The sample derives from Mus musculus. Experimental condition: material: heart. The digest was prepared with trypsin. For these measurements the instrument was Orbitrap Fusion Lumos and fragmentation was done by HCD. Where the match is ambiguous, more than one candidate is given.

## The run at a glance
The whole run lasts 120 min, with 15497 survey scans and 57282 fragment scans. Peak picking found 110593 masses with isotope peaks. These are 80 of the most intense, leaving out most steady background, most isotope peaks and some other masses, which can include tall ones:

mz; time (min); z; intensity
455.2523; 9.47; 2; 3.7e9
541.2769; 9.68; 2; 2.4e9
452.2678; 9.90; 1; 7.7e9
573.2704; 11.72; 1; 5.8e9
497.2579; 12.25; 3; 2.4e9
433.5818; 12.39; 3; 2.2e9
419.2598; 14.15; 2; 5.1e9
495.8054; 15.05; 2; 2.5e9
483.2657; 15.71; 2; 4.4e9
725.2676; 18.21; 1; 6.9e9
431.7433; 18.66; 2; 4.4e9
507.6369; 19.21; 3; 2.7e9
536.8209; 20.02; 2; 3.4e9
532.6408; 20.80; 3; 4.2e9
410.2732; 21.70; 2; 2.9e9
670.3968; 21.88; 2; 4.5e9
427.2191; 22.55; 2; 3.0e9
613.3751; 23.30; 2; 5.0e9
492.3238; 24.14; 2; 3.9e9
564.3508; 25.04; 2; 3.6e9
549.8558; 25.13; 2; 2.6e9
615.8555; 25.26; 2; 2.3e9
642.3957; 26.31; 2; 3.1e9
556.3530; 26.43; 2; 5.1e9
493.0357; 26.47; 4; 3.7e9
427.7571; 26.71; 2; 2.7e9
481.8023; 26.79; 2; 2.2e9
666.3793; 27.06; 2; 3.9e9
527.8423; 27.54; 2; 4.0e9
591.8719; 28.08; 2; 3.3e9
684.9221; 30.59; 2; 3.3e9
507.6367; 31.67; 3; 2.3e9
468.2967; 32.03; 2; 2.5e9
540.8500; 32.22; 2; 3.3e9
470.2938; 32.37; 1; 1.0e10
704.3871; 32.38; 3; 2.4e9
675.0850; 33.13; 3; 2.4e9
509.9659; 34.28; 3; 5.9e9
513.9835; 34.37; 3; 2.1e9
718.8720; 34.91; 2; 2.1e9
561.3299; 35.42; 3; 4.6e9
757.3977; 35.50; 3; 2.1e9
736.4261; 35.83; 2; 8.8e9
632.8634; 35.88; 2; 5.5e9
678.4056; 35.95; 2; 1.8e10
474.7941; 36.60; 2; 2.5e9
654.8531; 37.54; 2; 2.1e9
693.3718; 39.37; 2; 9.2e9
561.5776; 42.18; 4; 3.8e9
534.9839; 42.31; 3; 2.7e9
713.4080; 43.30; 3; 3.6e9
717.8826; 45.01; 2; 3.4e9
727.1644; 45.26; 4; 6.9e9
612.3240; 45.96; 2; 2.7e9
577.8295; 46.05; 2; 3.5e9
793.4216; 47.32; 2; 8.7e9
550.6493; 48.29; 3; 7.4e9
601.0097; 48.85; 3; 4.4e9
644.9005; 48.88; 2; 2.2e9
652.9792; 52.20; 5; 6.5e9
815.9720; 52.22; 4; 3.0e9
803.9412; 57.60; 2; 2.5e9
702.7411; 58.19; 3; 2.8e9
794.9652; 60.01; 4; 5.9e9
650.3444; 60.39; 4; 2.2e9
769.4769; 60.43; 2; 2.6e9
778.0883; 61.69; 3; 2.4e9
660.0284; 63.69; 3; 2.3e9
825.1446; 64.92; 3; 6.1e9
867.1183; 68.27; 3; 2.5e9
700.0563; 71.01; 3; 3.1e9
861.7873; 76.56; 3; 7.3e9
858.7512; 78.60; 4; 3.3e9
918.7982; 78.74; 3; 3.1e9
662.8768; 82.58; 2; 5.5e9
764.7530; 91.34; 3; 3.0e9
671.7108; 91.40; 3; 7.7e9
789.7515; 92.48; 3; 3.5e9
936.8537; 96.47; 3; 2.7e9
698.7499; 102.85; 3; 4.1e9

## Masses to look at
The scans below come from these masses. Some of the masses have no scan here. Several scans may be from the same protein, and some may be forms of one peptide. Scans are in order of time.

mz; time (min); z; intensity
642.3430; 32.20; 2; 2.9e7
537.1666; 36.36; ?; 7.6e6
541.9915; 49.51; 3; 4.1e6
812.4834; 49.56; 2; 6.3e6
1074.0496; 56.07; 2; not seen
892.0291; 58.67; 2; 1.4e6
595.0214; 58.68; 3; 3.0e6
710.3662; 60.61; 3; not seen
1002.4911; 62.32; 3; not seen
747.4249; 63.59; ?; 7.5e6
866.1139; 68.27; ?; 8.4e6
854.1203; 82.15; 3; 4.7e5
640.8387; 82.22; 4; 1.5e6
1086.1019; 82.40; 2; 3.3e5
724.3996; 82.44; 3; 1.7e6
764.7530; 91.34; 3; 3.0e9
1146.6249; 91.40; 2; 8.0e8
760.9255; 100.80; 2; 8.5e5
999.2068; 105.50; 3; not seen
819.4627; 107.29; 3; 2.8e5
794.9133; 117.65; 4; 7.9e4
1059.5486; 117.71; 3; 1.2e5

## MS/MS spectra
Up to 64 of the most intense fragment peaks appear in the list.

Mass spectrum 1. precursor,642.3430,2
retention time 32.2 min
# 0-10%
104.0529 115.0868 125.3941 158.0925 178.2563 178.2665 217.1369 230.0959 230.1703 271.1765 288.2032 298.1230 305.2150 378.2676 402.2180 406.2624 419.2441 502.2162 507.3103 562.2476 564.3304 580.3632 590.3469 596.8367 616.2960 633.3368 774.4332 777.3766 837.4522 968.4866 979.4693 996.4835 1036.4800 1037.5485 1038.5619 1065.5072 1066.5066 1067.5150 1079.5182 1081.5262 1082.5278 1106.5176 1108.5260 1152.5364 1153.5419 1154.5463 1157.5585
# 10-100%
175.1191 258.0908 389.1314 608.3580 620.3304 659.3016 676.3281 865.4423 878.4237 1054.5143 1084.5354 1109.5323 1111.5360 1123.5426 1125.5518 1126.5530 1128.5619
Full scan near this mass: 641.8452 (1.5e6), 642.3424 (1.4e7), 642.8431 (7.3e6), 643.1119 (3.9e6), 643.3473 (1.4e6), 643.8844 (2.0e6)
Candidate sequences: {"(+304.21)-TTTPC(+57.02)MLR": "secure, 99%"}
From: NADH dehydrogenase [ubiquinone] flavoprotein 2, mitochondrial (Ndufv2, Q9D6J6)
Interpreted peaks:
y1 175.1191
y2 288.2032
y3 419.2441
y5 676.3281
y6 777.3766
y7 878.4237
b1 406.2624
b2 507.3103
b3 608.3580
b5 865.4423
b6 996.4835
y1-NH3 158.0925
y2-NH3 271.1765
y3-NH3 402.2180
y4-NH3 562.2476
y5-NH3 659.3016
b3-H2O 590.3469
a1 378.2676
a3 580.3632
a5 837.4522
a6 968.4866
precursor-H2O++ 633.3368
internal PC(+57.02)M 389.1314
internal PC(+57.02)ML 502.2162
Imm-M 104.0529
tag ion 305.2150

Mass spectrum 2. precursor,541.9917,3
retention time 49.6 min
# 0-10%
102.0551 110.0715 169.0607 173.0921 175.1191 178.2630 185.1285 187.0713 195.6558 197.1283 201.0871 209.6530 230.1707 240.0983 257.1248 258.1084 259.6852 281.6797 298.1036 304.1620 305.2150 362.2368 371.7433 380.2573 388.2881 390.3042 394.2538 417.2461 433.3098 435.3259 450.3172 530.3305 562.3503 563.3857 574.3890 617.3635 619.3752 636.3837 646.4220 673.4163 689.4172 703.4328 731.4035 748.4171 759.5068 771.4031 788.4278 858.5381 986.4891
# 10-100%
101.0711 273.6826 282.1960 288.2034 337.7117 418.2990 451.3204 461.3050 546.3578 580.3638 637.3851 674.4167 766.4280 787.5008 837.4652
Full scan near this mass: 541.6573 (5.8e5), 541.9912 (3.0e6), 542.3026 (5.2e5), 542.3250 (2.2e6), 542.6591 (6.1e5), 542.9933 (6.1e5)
Candidate sequences: {"(+304.21)-IQQIAEGEK(+304.21)": "secure, 99%"}
From: Flotillin-2 (Flot2, Q60634)
Interpreted peaks:
y1 451.3204
y2 580.3638
y3 637.3851
y4 766.4280
y5 837.4652
b1 418.2990
b2 546.3578
b3 674.4167
b4 787.5008
b5 858.5381
y1-H2O 433.3098
y2-H2O 562.3503
y2-H2O++ 281.6797
y3-H2O 619.3752
y4-H2O 748.4171
a1 390.3042
a3 646.4220
a4 759.5068
internal EG-H2O 169.0607
internal AE-CO 173.0921
internal IA 185.1285
internal EG 187.0713
internal AE 201.0871
internal AEG-H2O 240.0983
internal QQ 257.1248
internal AEG 258.1084
Imm-Q 101.0711
Imm-E 102.0551
tag ion 305.2150

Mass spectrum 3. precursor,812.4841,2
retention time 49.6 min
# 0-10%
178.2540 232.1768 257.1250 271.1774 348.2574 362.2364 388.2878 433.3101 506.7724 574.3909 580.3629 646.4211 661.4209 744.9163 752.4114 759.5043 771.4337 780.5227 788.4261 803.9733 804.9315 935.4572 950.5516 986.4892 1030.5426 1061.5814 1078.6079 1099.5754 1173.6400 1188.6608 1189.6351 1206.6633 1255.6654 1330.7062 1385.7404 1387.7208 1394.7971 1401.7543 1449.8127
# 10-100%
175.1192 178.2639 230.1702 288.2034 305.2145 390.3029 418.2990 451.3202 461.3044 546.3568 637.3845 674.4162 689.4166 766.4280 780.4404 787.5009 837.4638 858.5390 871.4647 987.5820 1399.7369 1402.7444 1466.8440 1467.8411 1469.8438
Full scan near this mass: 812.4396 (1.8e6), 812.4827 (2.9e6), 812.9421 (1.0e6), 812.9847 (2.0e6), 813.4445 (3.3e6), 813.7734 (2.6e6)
Same neutral mass as scan 2, at another charge and at about the same time. Shared peaks include that scan's b3, b4, b5, y1, y2, y3, y4 and y5.
Candidate sequences: {"(+304.21)-IQQIAEGEK(+304.21)": "secure, 99%"}
From: Flotillin-2 (Flot2, Q60634)
Interpreted peaks:
y1 451.3202
y2 580.3629
y3 637.3845
y4 766.4280
y5 837.4638
y6 950.5516
y7 1078.6079
y8 1206.6633
b1 418.2990
b2 546.3568
b3 674.4162
b4 787.5009
b5 858.5390
b6 987.5820
b8 1173.6400
y1-H2O 433.3101
y7-NH3 1061.5814
y8-H2O 1188.6608
y8-NH3 1189.6351
a1 390.3029
a3 646.4211
a4 759.5043
precursor-NH3++ 803.9733
tag ion 305.2145
Further peaks fit a co-eluting peptide: (+304.21)-GVIDM(+15.99)GNSLIER (2+, m/z 812.44): y1 175.1192, b2 461.3044, b3 574.3909, b4 689.4166, y7 788.4261, y8 935.4572

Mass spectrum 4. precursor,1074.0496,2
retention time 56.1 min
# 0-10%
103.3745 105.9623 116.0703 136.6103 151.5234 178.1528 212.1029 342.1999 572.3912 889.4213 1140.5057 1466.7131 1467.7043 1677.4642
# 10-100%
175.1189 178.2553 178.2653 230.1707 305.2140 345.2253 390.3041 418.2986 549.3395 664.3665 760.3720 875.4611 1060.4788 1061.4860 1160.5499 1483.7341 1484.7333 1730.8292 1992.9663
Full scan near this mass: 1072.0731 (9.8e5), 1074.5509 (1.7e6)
Candidate sequences: {"(+304.21)-IMDPNIVGNEHYDVAR": "secure, 99%"}
From: ATP synthase F(1) complex catalytic subunit beta, mitochondrial (Atp5f1b, P56480)
Interpreted peaks:
y1 175.1189
y3 345.2253
y6 760.3720
y7 889.4213
y9 1060.4788
y13 1483.7341
b1 418.2986
b2 549.3395
b3 664.3665
b5 875.4611
y13-NH3 1466.7131
a1 390.3041
internal PN 212.1029
tag ion 305.2140
y9 isotope 1061.4860
y13-NH3 isotope 1467.7043
y13 isotope 1484.7333

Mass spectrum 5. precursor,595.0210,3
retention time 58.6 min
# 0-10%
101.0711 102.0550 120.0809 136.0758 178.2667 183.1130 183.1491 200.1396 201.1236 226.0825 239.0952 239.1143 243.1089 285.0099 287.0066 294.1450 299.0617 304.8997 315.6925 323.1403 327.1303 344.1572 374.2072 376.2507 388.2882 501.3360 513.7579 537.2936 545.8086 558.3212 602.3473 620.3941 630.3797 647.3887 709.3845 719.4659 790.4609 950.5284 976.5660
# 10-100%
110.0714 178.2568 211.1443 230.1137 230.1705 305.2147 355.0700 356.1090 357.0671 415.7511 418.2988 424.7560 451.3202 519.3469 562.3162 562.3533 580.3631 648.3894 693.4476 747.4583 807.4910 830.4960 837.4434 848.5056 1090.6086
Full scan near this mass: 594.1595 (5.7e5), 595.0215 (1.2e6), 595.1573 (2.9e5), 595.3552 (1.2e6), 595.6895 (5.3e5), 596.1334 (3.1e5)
Candidate sequences: {"(+304.21)-LTEVTQNIEK(+304.21)": "secure, 99%"}
From: Formin-binding protein 1 (Fnbp1, Q80TY0)
Interpreted peaks:
y1 451.3202
y2 580.3631
y3 693.4476
y4 807.4910
b1 418.2988
b2 519.3469
b3 648.3894
b4 747.4583
b5 848.5056
b6 976.5660
b7 1090.6086
y2-H2O 562.3533
y4-NH3 790.4609
b2-H2O 501.3360
b3-H2O 630.3797
b5-H2O 830.4960
a3 620.3941
a4 719.4659
internal VT-H2O 183.1130
internal VT 201.1236
internal TQ 230.1137
internal QN 243.1089
internal TQN 344.1572
Imm-Q 101.0711
Imm-E 102.0550
tag ion 305.2147

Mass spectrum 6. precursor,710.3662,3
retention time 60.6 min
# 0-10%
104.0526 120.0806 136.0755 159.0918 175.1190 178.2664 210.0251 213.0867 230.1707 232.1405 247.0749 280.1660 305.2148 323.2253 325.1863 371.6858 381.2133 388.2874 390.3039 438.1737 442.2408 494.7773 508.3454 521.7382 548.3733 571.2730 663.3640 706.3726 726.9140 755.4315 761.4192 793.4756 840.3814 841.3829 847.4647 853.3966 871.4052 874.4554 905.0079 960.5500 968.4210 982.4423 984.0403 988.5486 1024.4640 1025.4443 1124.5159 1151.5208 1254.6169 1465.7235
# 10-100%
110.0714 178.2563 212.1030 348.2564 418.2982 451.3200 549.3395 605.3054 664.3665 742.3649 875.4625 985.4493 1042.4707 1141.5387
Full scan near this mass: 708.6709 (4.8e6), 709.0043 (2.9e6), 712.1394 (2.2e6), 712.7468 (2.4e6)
Compared with scan 4, the neutral mass is about 18.01 Da lighter. Shared peaks include scan 4's b1, b2, b3, b5 and y1. Moved by the same mass: scan 4's y6 to 742.3649, y7 to 871.4052, y9 to 1042.4707, y13 to 1465.7235.
Candidate sequences: {"(+304.21)-IMDPNIVGNEHYD(-18.01)VAR": "probable, 85%"}
From: ATP synthase F(1) complex catalytic subunit beta, mitochondrial (Atp5f1b, P56480)
Interpreted peaks:
y1 175.1190
y4 442.2408
y5 605.3054
y6 742.3649
y6++ 371.6858
y7 871.4052
y8 985.4493
y9 1042.4707
y9++ 521.7382
y10 1141.5387
y10++ 571.2730
y11 1254.6169
y13 1465.7235
b1 418.2982
b2 549.3395
b3 664.3665
b4 761.4192
b5 875.4625
b6 988.5486
y7-H2O 853.3966
y8-NH3 968.4210
y9-H2O 1024.4640
y9-NH3 1025.4443
y10-NH3 1124.5159
a1 390.3039
a5 847.4647
a6 960.5500
internal PN 212.1030
internal DP 213.0867
internal MD 247.0749
internal PNI 325.1863
internal GNEH 438.1737
Imm-M 104.0526
Imm-H 110.0714
Imm-Y 136.0755
tag ion 305.2148

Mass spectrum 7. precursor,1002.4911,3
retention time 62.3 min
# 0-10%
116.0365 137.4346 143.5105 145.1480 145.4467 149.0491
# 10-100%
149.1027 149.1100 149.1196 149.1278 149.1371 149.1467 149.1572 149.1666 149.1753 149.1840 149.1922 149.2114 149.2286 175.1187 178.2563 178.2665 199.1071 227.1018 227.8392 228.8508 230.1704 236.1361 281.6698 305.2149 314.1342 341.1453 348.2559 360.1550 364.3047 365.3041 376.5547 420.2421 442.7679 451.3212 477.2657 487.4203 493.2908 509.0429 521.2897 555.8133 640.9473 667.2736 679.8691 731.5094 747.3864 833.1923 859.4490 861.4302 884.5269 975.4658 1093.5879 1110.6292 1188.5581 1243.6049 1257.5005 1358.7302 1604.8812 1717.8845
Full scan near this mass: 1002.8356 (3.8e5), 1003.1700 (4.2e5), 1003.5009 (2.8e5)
Candidate sequences: {"(+304.21)-DTPENNPDTPFDFTPENYK(+304.21)R": "probable, 90%"}
From: NADH dehydrogenase [ubiquinone] flavoprotein 2, mitochondrial (Ndufv2, Q9D6J6)
Interpreted peaks:
y1 175.1187
y4 884.5269
y4++ 442.7679
y6 1110.6292
y6++ 555.8133
y8 1358.7302
y8++ 679.8691
y11 1717.8845
y11++ 859.4490
b1 420.2421
b2 521.2897
b4 747.3864
b5 861.4302
b6 975.4658
y6-NH3 1093.5879
a2 493.2908
internal PDT 314.1342
internal PEN 341.1453
internal PFD 360.1550
tag ion 305.2149

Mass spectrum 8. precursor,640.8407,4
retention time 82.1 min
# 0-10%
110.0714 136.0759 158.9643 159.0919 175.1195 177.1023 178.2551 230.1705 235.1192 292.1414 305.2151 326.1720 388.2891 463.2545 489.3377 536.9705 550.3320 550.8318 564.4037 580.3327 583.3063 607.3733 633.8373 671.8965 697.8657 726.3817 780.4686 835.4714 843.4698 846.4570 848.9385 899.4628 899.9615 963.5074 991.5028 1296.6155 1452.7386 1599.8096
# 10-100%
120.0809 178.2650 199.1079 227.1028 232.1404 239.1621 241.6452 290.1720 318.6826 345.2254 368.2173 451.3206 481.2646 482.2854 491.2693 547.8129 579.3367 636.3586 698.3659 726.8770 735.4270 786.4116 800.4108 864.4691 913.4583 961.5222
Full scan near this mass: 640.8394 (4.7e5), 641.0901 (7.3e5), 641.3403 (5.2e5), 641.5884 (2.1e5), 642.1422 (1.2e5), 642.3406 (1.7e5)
Candidate sequences: {"(+304.21)-YDRLEIWDGFPEVGPHIGR": "secure, 99%"}
From: Neuropilin-1 (Nrp1, P97333)
Interpreted peaks:
y1 175.1195
y2 232.1404
y3 345.2254
y4 482.2854
y4++ 241.6452
y5 579.3367
y5++ 290.1720
y6 636.3586
y6++ 318.6826
y7 735.4270
y7++ 368.2173
y8 864.4691
y9 961.5222
y9++ 481.2646
b2 583.3063
b5++ 491.2693
b6++ 547.8129
b8++ 698.3659
b9 1452.7386
b9++ 726.8770
b10 1599.8096
b10++ 800.4108
b11++ 848.9385
b12++ 913.4583
b14++ 991.5028
y8-H2O 846.4570
b4-NH3 835.4714
internal PE-CO 199.1079
internal PE 227.1028
internal PH 235.1192
internal GPH 292.1414
internal PEV 326.1720
Imm-H 110.0714
Imm-F 120.0809
Imm-Y 136.0759
Imm-W 159.0919
tag ion 305.2151

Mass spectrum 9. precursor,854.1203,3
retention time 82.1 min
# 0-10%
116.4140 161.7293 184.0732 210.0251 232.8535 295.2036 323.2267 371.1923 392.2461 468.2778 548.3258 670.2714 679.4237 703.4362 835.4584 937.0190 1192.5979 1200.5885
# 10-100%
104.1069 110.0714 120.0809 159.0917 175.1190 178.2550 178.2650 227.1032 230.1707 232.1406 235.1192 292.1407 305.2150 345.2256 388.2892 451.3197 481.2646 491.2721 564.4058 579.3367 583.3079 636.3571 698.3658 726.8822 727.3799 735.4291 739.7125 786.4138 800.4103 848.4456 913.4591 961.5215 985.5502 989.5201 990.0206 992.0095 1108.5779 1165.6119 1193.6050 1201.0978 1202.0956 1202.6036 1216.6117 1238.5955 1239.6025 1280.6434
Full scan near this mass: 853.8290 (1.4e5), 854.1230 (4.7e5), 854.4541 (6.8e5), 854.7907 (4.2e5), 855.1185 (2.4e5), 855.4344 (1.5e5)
The same neutral mass as scan 8, in a different charge state and at about the same time. Shared peaks include scan 8's y1, y2, y3, y5, y6, y7, y9 and y9++.
Candidate sequences: {"(+304.21)-YDRLEIWDGFPEVGPHIGR": "probable, 90%"}
From: Neuropilin-1 (Nrp1, P97333)
Interpreted peaks:
y1 175.1190
y2 232.1406
y3 345.2256
y5 579.3367
y6 636.3571
y7 735.4291
y9 961.5215
y9++ 481.2646
y11 1165.6119
y12 1280.6434
y17++ 989.5201
b1 468.2778
b2 583.3079
b5++ 491.2721
b8++ 698.3658
b9++ 726.8822
b10++ 800.4103
b12++ 913.4591
b18++ 1193.6050
b4-NH3 835.4584
precursor-NH3+++ 848.4456
internal PE 227.1032
internal PH 235.1192
internal GPH 292.1407
Imm-H 110.0714
Imm-F 120.0809
Imm-W 159.0917
tag ion 305.2150
b9++ isotope 727.3799
y17++ isotope 990.0206

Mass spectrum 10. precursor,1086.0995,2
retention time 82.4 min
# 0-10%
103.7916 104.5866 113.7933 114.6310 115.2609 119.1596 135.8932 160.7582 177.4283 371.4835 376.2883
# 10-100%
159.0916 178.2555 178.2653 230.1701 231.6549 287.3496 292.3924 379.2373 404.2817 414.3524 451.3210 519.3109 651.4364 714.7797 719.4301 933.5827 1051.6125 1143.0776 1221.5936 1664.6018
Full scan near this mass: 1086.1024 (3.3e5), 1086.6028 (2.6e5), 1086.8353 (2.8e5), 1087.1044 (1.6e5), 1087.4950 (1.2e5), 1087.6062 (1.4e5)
Candidate sequences: {"(+304.21)-VDISSNGEDWISLK(+304.21)": "probable, 90%"}
From: Neuropilin-1 (Nrp1, P97333)
Interpreted peaks:
y1 451.3210
y3 651.4364
b1 404.2817
b2 519.3109
b4 719.4301
b9 1221.5936
y5-NH3 933.5827
a1 376.2883
Imm-W 159.0916

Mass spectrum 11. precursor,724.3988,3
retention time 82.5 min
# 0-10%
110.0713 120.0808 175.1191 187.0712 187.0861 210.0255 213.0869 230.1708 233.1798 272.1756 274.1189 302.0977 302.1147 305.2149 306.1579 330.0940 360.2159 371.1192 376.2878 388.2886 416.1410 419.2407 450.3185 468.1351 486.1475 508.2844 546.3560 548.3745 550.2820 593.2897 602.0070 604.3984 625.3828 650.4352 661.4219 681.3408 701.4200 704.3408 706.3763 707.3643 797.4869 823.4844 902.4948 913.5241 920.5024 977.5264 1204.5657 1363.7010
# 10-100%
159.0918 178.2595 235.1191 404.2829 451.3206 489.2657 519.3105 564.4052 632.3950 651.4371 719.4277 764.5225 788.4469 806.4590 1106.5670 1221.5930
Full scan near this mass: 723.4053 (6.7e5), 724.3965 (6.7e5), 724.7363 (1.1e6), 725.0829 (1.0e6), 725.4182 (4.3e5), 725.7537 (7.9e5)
The same neutral mass as scan 10, at another charge and at about the same time. Recurring here: scan 10's b1, b2, b4, b9, y1 and y3.
Candidate sequences: {"(+304.21)-VDISSNGEDWISLK(+304.21)": "secure, 99%"}
From: Neuropilin-1 (Nrp1, P97333)
Interpreted peaks:
y1 451.3206
y2 564.4052
y3 651.4371
y4 764.5225
b1 404.2829
b2 519.3105
b3 632.3950
b4 719.4277
b5 806.4590
b6 920.5024
b7 977.5264
b8 1106.5670
b9 1221.5930
b4-H2O 701.4200
b5-H2O 788.4469
b6-H2O 902.4948
b9-NH3 1204.5657
a1 376.2878
a3 604.3984
internal GE 187.0712
internal DW-CO 274.1189
internal GED 302.0977
internal DW 302.1147
internal NGED 416.1410
Imm-W 159.0918
tag ion 305.2149

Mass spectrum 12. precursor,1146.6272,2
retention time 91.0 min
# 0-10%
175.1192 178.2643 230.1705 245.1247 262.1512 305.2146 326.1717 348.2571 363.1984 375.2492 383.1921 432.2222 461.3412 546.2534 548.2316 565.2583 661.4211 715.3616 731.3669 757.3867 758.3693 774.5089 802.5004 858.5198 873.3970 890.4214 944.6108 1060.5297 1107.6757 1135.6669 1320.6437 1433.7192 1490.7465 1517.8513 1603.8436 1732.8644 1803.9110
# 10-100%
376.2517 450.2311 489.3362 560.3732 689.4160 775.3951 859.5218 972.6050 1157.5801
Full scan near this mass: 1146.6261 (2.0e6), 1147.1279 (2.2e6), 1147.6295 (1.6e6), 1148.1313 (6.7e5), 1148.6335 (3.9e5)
Candidate sequences: {"(+304.21)-AIAELGIYPAVDPLDSTSR": "secure, 99%"}
From: ATP synthase F(1) complex catalytic subunit beta, mitochondrial (Atp5f1b, P56480)
Interpreted peaks:
y1 175.1192
y2 262.1512
y3 363.1984
y4 450.2311
y5 565.2583
y7 775.3951
y8 890.4214
y10 1060.5297
y11 1157.5801
y12 1320.6437
y13 1433.7192
y14 1490.7465
y15 1603.8436
y16 1732.8644
y17 1803.9110
b1 376.2517
b2 489.3362
b3 560.3732
b4 689.4160
b5 802.5004
b6 859.5218
b7 972.6050
b8 1135.6669
b12 1517.8513
y2-NH3 245.1247
y4-H2O 432.2222
y5-NH3 548.2316
y7-H2O 757.3867
y7-NH3 758.3693
y8-NH3 873.3970
a1 348.2571
a2 461.3412
a4 661.4211
a5 774.5089
a7 944.6108
a8 1107.6757
internal DPL 326.1717
internal PAVD 383.1921
tag ion 305.2146

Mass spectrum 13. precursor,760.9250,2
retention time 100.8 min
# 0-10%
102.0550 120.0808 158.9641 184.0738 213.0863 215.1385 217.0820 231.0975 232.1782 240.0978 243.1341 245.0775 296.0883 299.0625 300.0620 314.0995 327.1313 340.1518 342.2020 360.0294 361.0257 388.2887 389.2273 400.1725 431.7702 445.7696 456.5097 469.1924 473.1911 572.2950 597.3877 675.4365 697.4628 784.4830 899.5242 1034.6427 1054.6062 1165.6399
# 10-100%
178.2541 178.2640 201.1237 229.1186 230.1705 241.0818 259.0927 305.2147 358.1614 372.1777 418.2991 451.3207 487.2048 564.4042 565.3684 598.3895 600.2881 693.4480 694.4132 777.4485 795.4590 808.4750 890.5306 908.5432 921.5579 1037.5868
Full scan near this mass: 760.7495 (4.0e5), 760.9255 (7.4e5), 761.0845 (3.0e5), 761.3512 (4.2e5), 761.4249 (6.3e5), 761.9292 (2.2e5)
Candidate sequences: {"DIEEIIDELK(+304.21)": "secure, 99%"}
From: NADH dehydrogenase [ubiquinone] flavoprotein 2, mitochondrial (Ndufv2, Q9D6J6)
Interpreted peaks:
y1 451.3207
y2 564.4042
y3 693.4480
y4 808.4750
y5 921.5579
y6 1034.6427
b2 229.1186
b3 358.1614
b4 487.2048
b5 600.2881
y3-H2O 675.4365
b3-H2O 340.1518
b4-H2O 469.1924
a2 201.1237
a5 572.2950
internal IE-CO 215.1385
internal DE-CO 217.0820
internal EE-CO 231.0975
internal EE-H2O 241.0818
internal IE 243.1341
internal DE 245.0775
internal EE 259.0927
internal IID 342.2020
internal IEE 372.1777
Imm-E 102.0550
tag ion 305.2147

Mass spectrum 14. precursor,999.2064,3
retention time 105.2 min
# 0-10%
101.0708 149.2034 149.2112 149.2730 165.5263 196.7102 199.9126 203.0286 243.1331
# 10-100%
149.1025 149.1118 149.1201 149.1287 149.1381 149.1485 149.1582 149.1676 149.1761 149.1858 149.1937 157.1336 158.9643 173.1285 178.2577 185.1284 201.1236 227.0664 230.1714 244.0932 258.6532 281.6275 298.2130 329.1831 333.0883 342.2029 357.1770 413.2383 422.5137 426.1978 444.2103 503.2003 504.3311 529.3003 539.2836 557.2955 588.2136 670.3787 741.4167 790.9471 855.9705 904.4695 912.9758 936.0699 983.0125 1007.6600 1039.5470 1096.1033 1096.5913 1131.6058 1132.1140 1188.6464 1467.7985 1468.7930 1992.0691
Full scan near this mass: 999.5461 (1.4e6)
Candidate sequences: {"SLQDIIAILGM(+15.99)DELSEEDK(+304.21)LTVSR": "probable, 90%"}
From: ATP synthase F(1) complex catalytic subunit beta, mitochondrial (Atp5f1b, P56480)
Interpreted peaks:
y6 1007.6600
y6++ 504.3311
y10 1467.7985
y11++ 790.9471
y13++ 912.9758
b2 201.1236
b3 329.1831
b4 444.2103
b5 557.2955
b6 670.3787
b7 741.4167
y13-NH3++ 904.4695
b4-H2O 426.1978
b5-H2O 539.2836
a2 173.1285
a5 529.3003
internal IIA 298.2130
internal DII 342.2029
internal LQD 357.1770
internal DIIA 413.2383
Imm-Q 101.0708
y10 isotope 1468.7930

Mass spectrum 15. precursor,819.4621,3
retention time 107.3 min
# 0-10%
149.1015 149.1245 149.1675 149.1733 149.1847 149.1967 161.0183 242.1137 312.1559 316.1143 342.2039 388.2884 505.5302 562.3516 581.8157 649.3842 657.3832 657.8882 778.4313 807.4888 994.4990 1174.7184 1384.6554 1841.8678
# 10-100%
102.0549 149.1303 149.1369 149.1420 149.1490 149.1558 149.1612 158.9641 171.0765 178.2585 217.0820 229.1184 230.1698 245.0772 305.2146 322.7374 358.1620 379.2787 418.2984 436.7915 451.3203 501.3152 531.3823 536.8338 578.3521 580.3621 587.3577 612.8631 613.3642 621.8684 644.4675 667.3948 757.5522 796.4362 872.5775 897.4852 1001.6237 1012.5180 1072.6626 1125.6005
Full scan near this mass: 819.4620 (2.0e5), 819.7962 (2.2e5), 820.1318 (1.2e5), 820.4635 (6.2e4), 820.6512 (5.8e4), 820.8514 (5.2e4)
Candidate sequences: {"(+304.21)-ILLLDEATSALDTESEK(+304.21)": "secure, 99%"}
From: ATP-dependent translocase ABCB1 (Abcb1a, P21447) (or a close relative)
Interpreted peaks:
y1 451.3203
y2 580.3621
y3 667.3948
y4 796.4362
y5 897.4852
y6 1012.5180
y7 1125.6005
b1 418.2984
b2 531.3823
b3 644.4675
b4 757.5522
b5 872.5775
b6 1001.6237
b7 1072.6626
y2-H2O 562.3516
y3-H2O 649.3842
y4-H2O 778.4313
y6-H2O 994.4990
internal DT 217.0820
internal LD 229.1184
internal DE 245.0772
internal DEA 316.1143
internal LLD 342.2039
internal LDE 358.1620
Imm-E 102.0549
tag ion 305.2146

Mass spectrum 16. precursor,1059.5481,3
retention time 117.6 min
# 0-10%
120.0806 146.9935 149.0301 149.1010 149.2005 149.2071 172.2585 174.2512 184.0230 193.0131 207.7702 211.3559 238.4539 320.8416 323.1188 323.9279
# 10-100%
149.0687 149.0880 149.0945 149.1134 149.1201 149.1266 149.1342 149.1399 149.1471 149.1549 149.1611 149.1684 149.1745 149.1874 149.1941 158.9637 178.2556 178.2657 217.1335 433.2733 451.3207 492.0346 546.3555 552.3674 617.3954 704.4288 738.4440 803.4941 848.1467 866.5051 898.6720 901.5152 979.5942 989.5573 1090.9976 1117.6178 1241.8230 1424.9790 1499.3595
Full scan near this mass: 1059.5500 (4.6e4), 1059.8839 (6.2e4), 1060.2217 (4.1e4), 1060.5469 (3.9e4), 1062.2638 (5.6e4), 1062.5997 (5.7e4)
Candidate sequences: {"(+304.21)-QLASVADQPFENGFEEMIQWTK(+304.21)": "secure, 99%"}
From: Small ribosomal subunit protein mS31 (Mrps31, Q61733)
Interpreted peaks:
y1 451.3207
y2 552.3674
y3 738.4440
y4 866.5051
y5 979.5942
b1 433.2733
b2 546.3555
b3 617.3954
b4 704.4288
b5 803.4941
b7 989.5573
b8 1117.6178
Imm-F 120.0806

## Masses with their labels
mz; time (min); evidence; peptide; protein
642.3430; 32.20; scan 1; (+304.21)-TTTPC(+57.02)MLR; Ndufv2
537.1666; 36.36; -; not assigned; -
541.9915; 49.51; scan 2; (+304.21)-IQQIAEGEK(+304.21); Flot2
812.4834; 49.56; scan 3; (+304.21)-IQQIAEGEK(+304.21); Flot2
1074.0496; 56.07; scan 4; (+304.21)-IMDPNIVGNEHYDVAR; Atp5f1b
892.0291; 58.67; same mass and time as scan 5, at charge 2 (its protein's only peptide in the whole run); (+304.21)-LTEVTQNIEK(+304.21); Fnbp1 (rests on one peptide)
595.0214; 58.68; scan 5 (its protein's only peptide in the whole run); (+304.21)-LTEVTQNIEK(+304.21); Fnbp1 (rests on one peptide)
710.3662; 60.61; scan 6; (+304.21)-IMDPNIVGNEHYD(-18.01)VAR; Atp5f1b
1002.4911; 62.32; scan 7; (+304.21)-DTPENNPDTPFDFTPENYK(+304.21)R; Ndufv2
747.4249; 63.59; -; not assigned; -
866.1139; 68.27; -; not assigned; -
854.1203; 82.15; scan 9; (+304.21)-YDRLEIWDGFPEVGPHIGR; Nrp1
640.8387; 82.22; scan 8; (+304.21)-YDRLEIWDGFPEVGPHIGR; Nrp1
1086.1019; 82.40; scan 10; (+304.21)-VDISSNGEDWISLK(+304.21); Nrp1
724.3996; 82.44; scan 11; (+304.21)-VDISSNGEDWISLK(+304.21); Nrp1
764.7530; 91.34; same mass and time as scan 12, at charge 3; (+304.21)-AIAELGIYPAVDPLDSTSR; Atp5f1b
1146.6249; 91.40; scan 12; (+304.21)-AIAELGIYPAVDPLDSTSR; Atp5f1b
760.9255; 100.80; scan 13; DIEEIIDELK(+304.21); Ndufv2
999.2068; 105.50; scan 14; SLQDIIAILGM(+15.99)DELSEEDK(+304.21)LTVSR; Atp5f1b
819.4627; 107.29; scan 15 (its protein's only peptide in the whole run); (+304.21)-ILLLDEATSALDTESEK(+304.21); Abcb1a (or a close relative) (rests on one peptide)
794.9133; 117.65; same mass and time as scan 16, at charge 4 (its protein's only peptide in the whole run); (+304.21)-QLASVADQPFENGFEEMIQWTK(+304.21); Mrps31 (rests on one peptide)
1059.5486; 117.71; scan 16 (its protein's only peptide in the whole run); (+304.21)-QLASVADQPFENGFEEMIQWTK(+304.21); Mrps31 (rests on one peptide)

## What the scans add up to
- Scans 1, 7 and 13: 3 peptides of NADH dehydrogenase [ubiquinone] flavoprotein 2, mitochondrial (Ndufv2, Q9D6J6). These scans cover residues 42-61, 135-142 and 199-208 of its 248 residues.
- Scans 4, 6, 12 and 14: 3 peptides of ATP synthase F(1) complex catalytic subunit beta, mitochondrial (Atp5f1b, P56480). These scans cover residues 388-422 and 433-456 of its 529 residues.
- Scans 8, 9, 10 and 11: 2 peptides of Neuropilin-1 (Nrp1, P97333). These scans cover residues 208-226 and 360-373 of its 923 residues.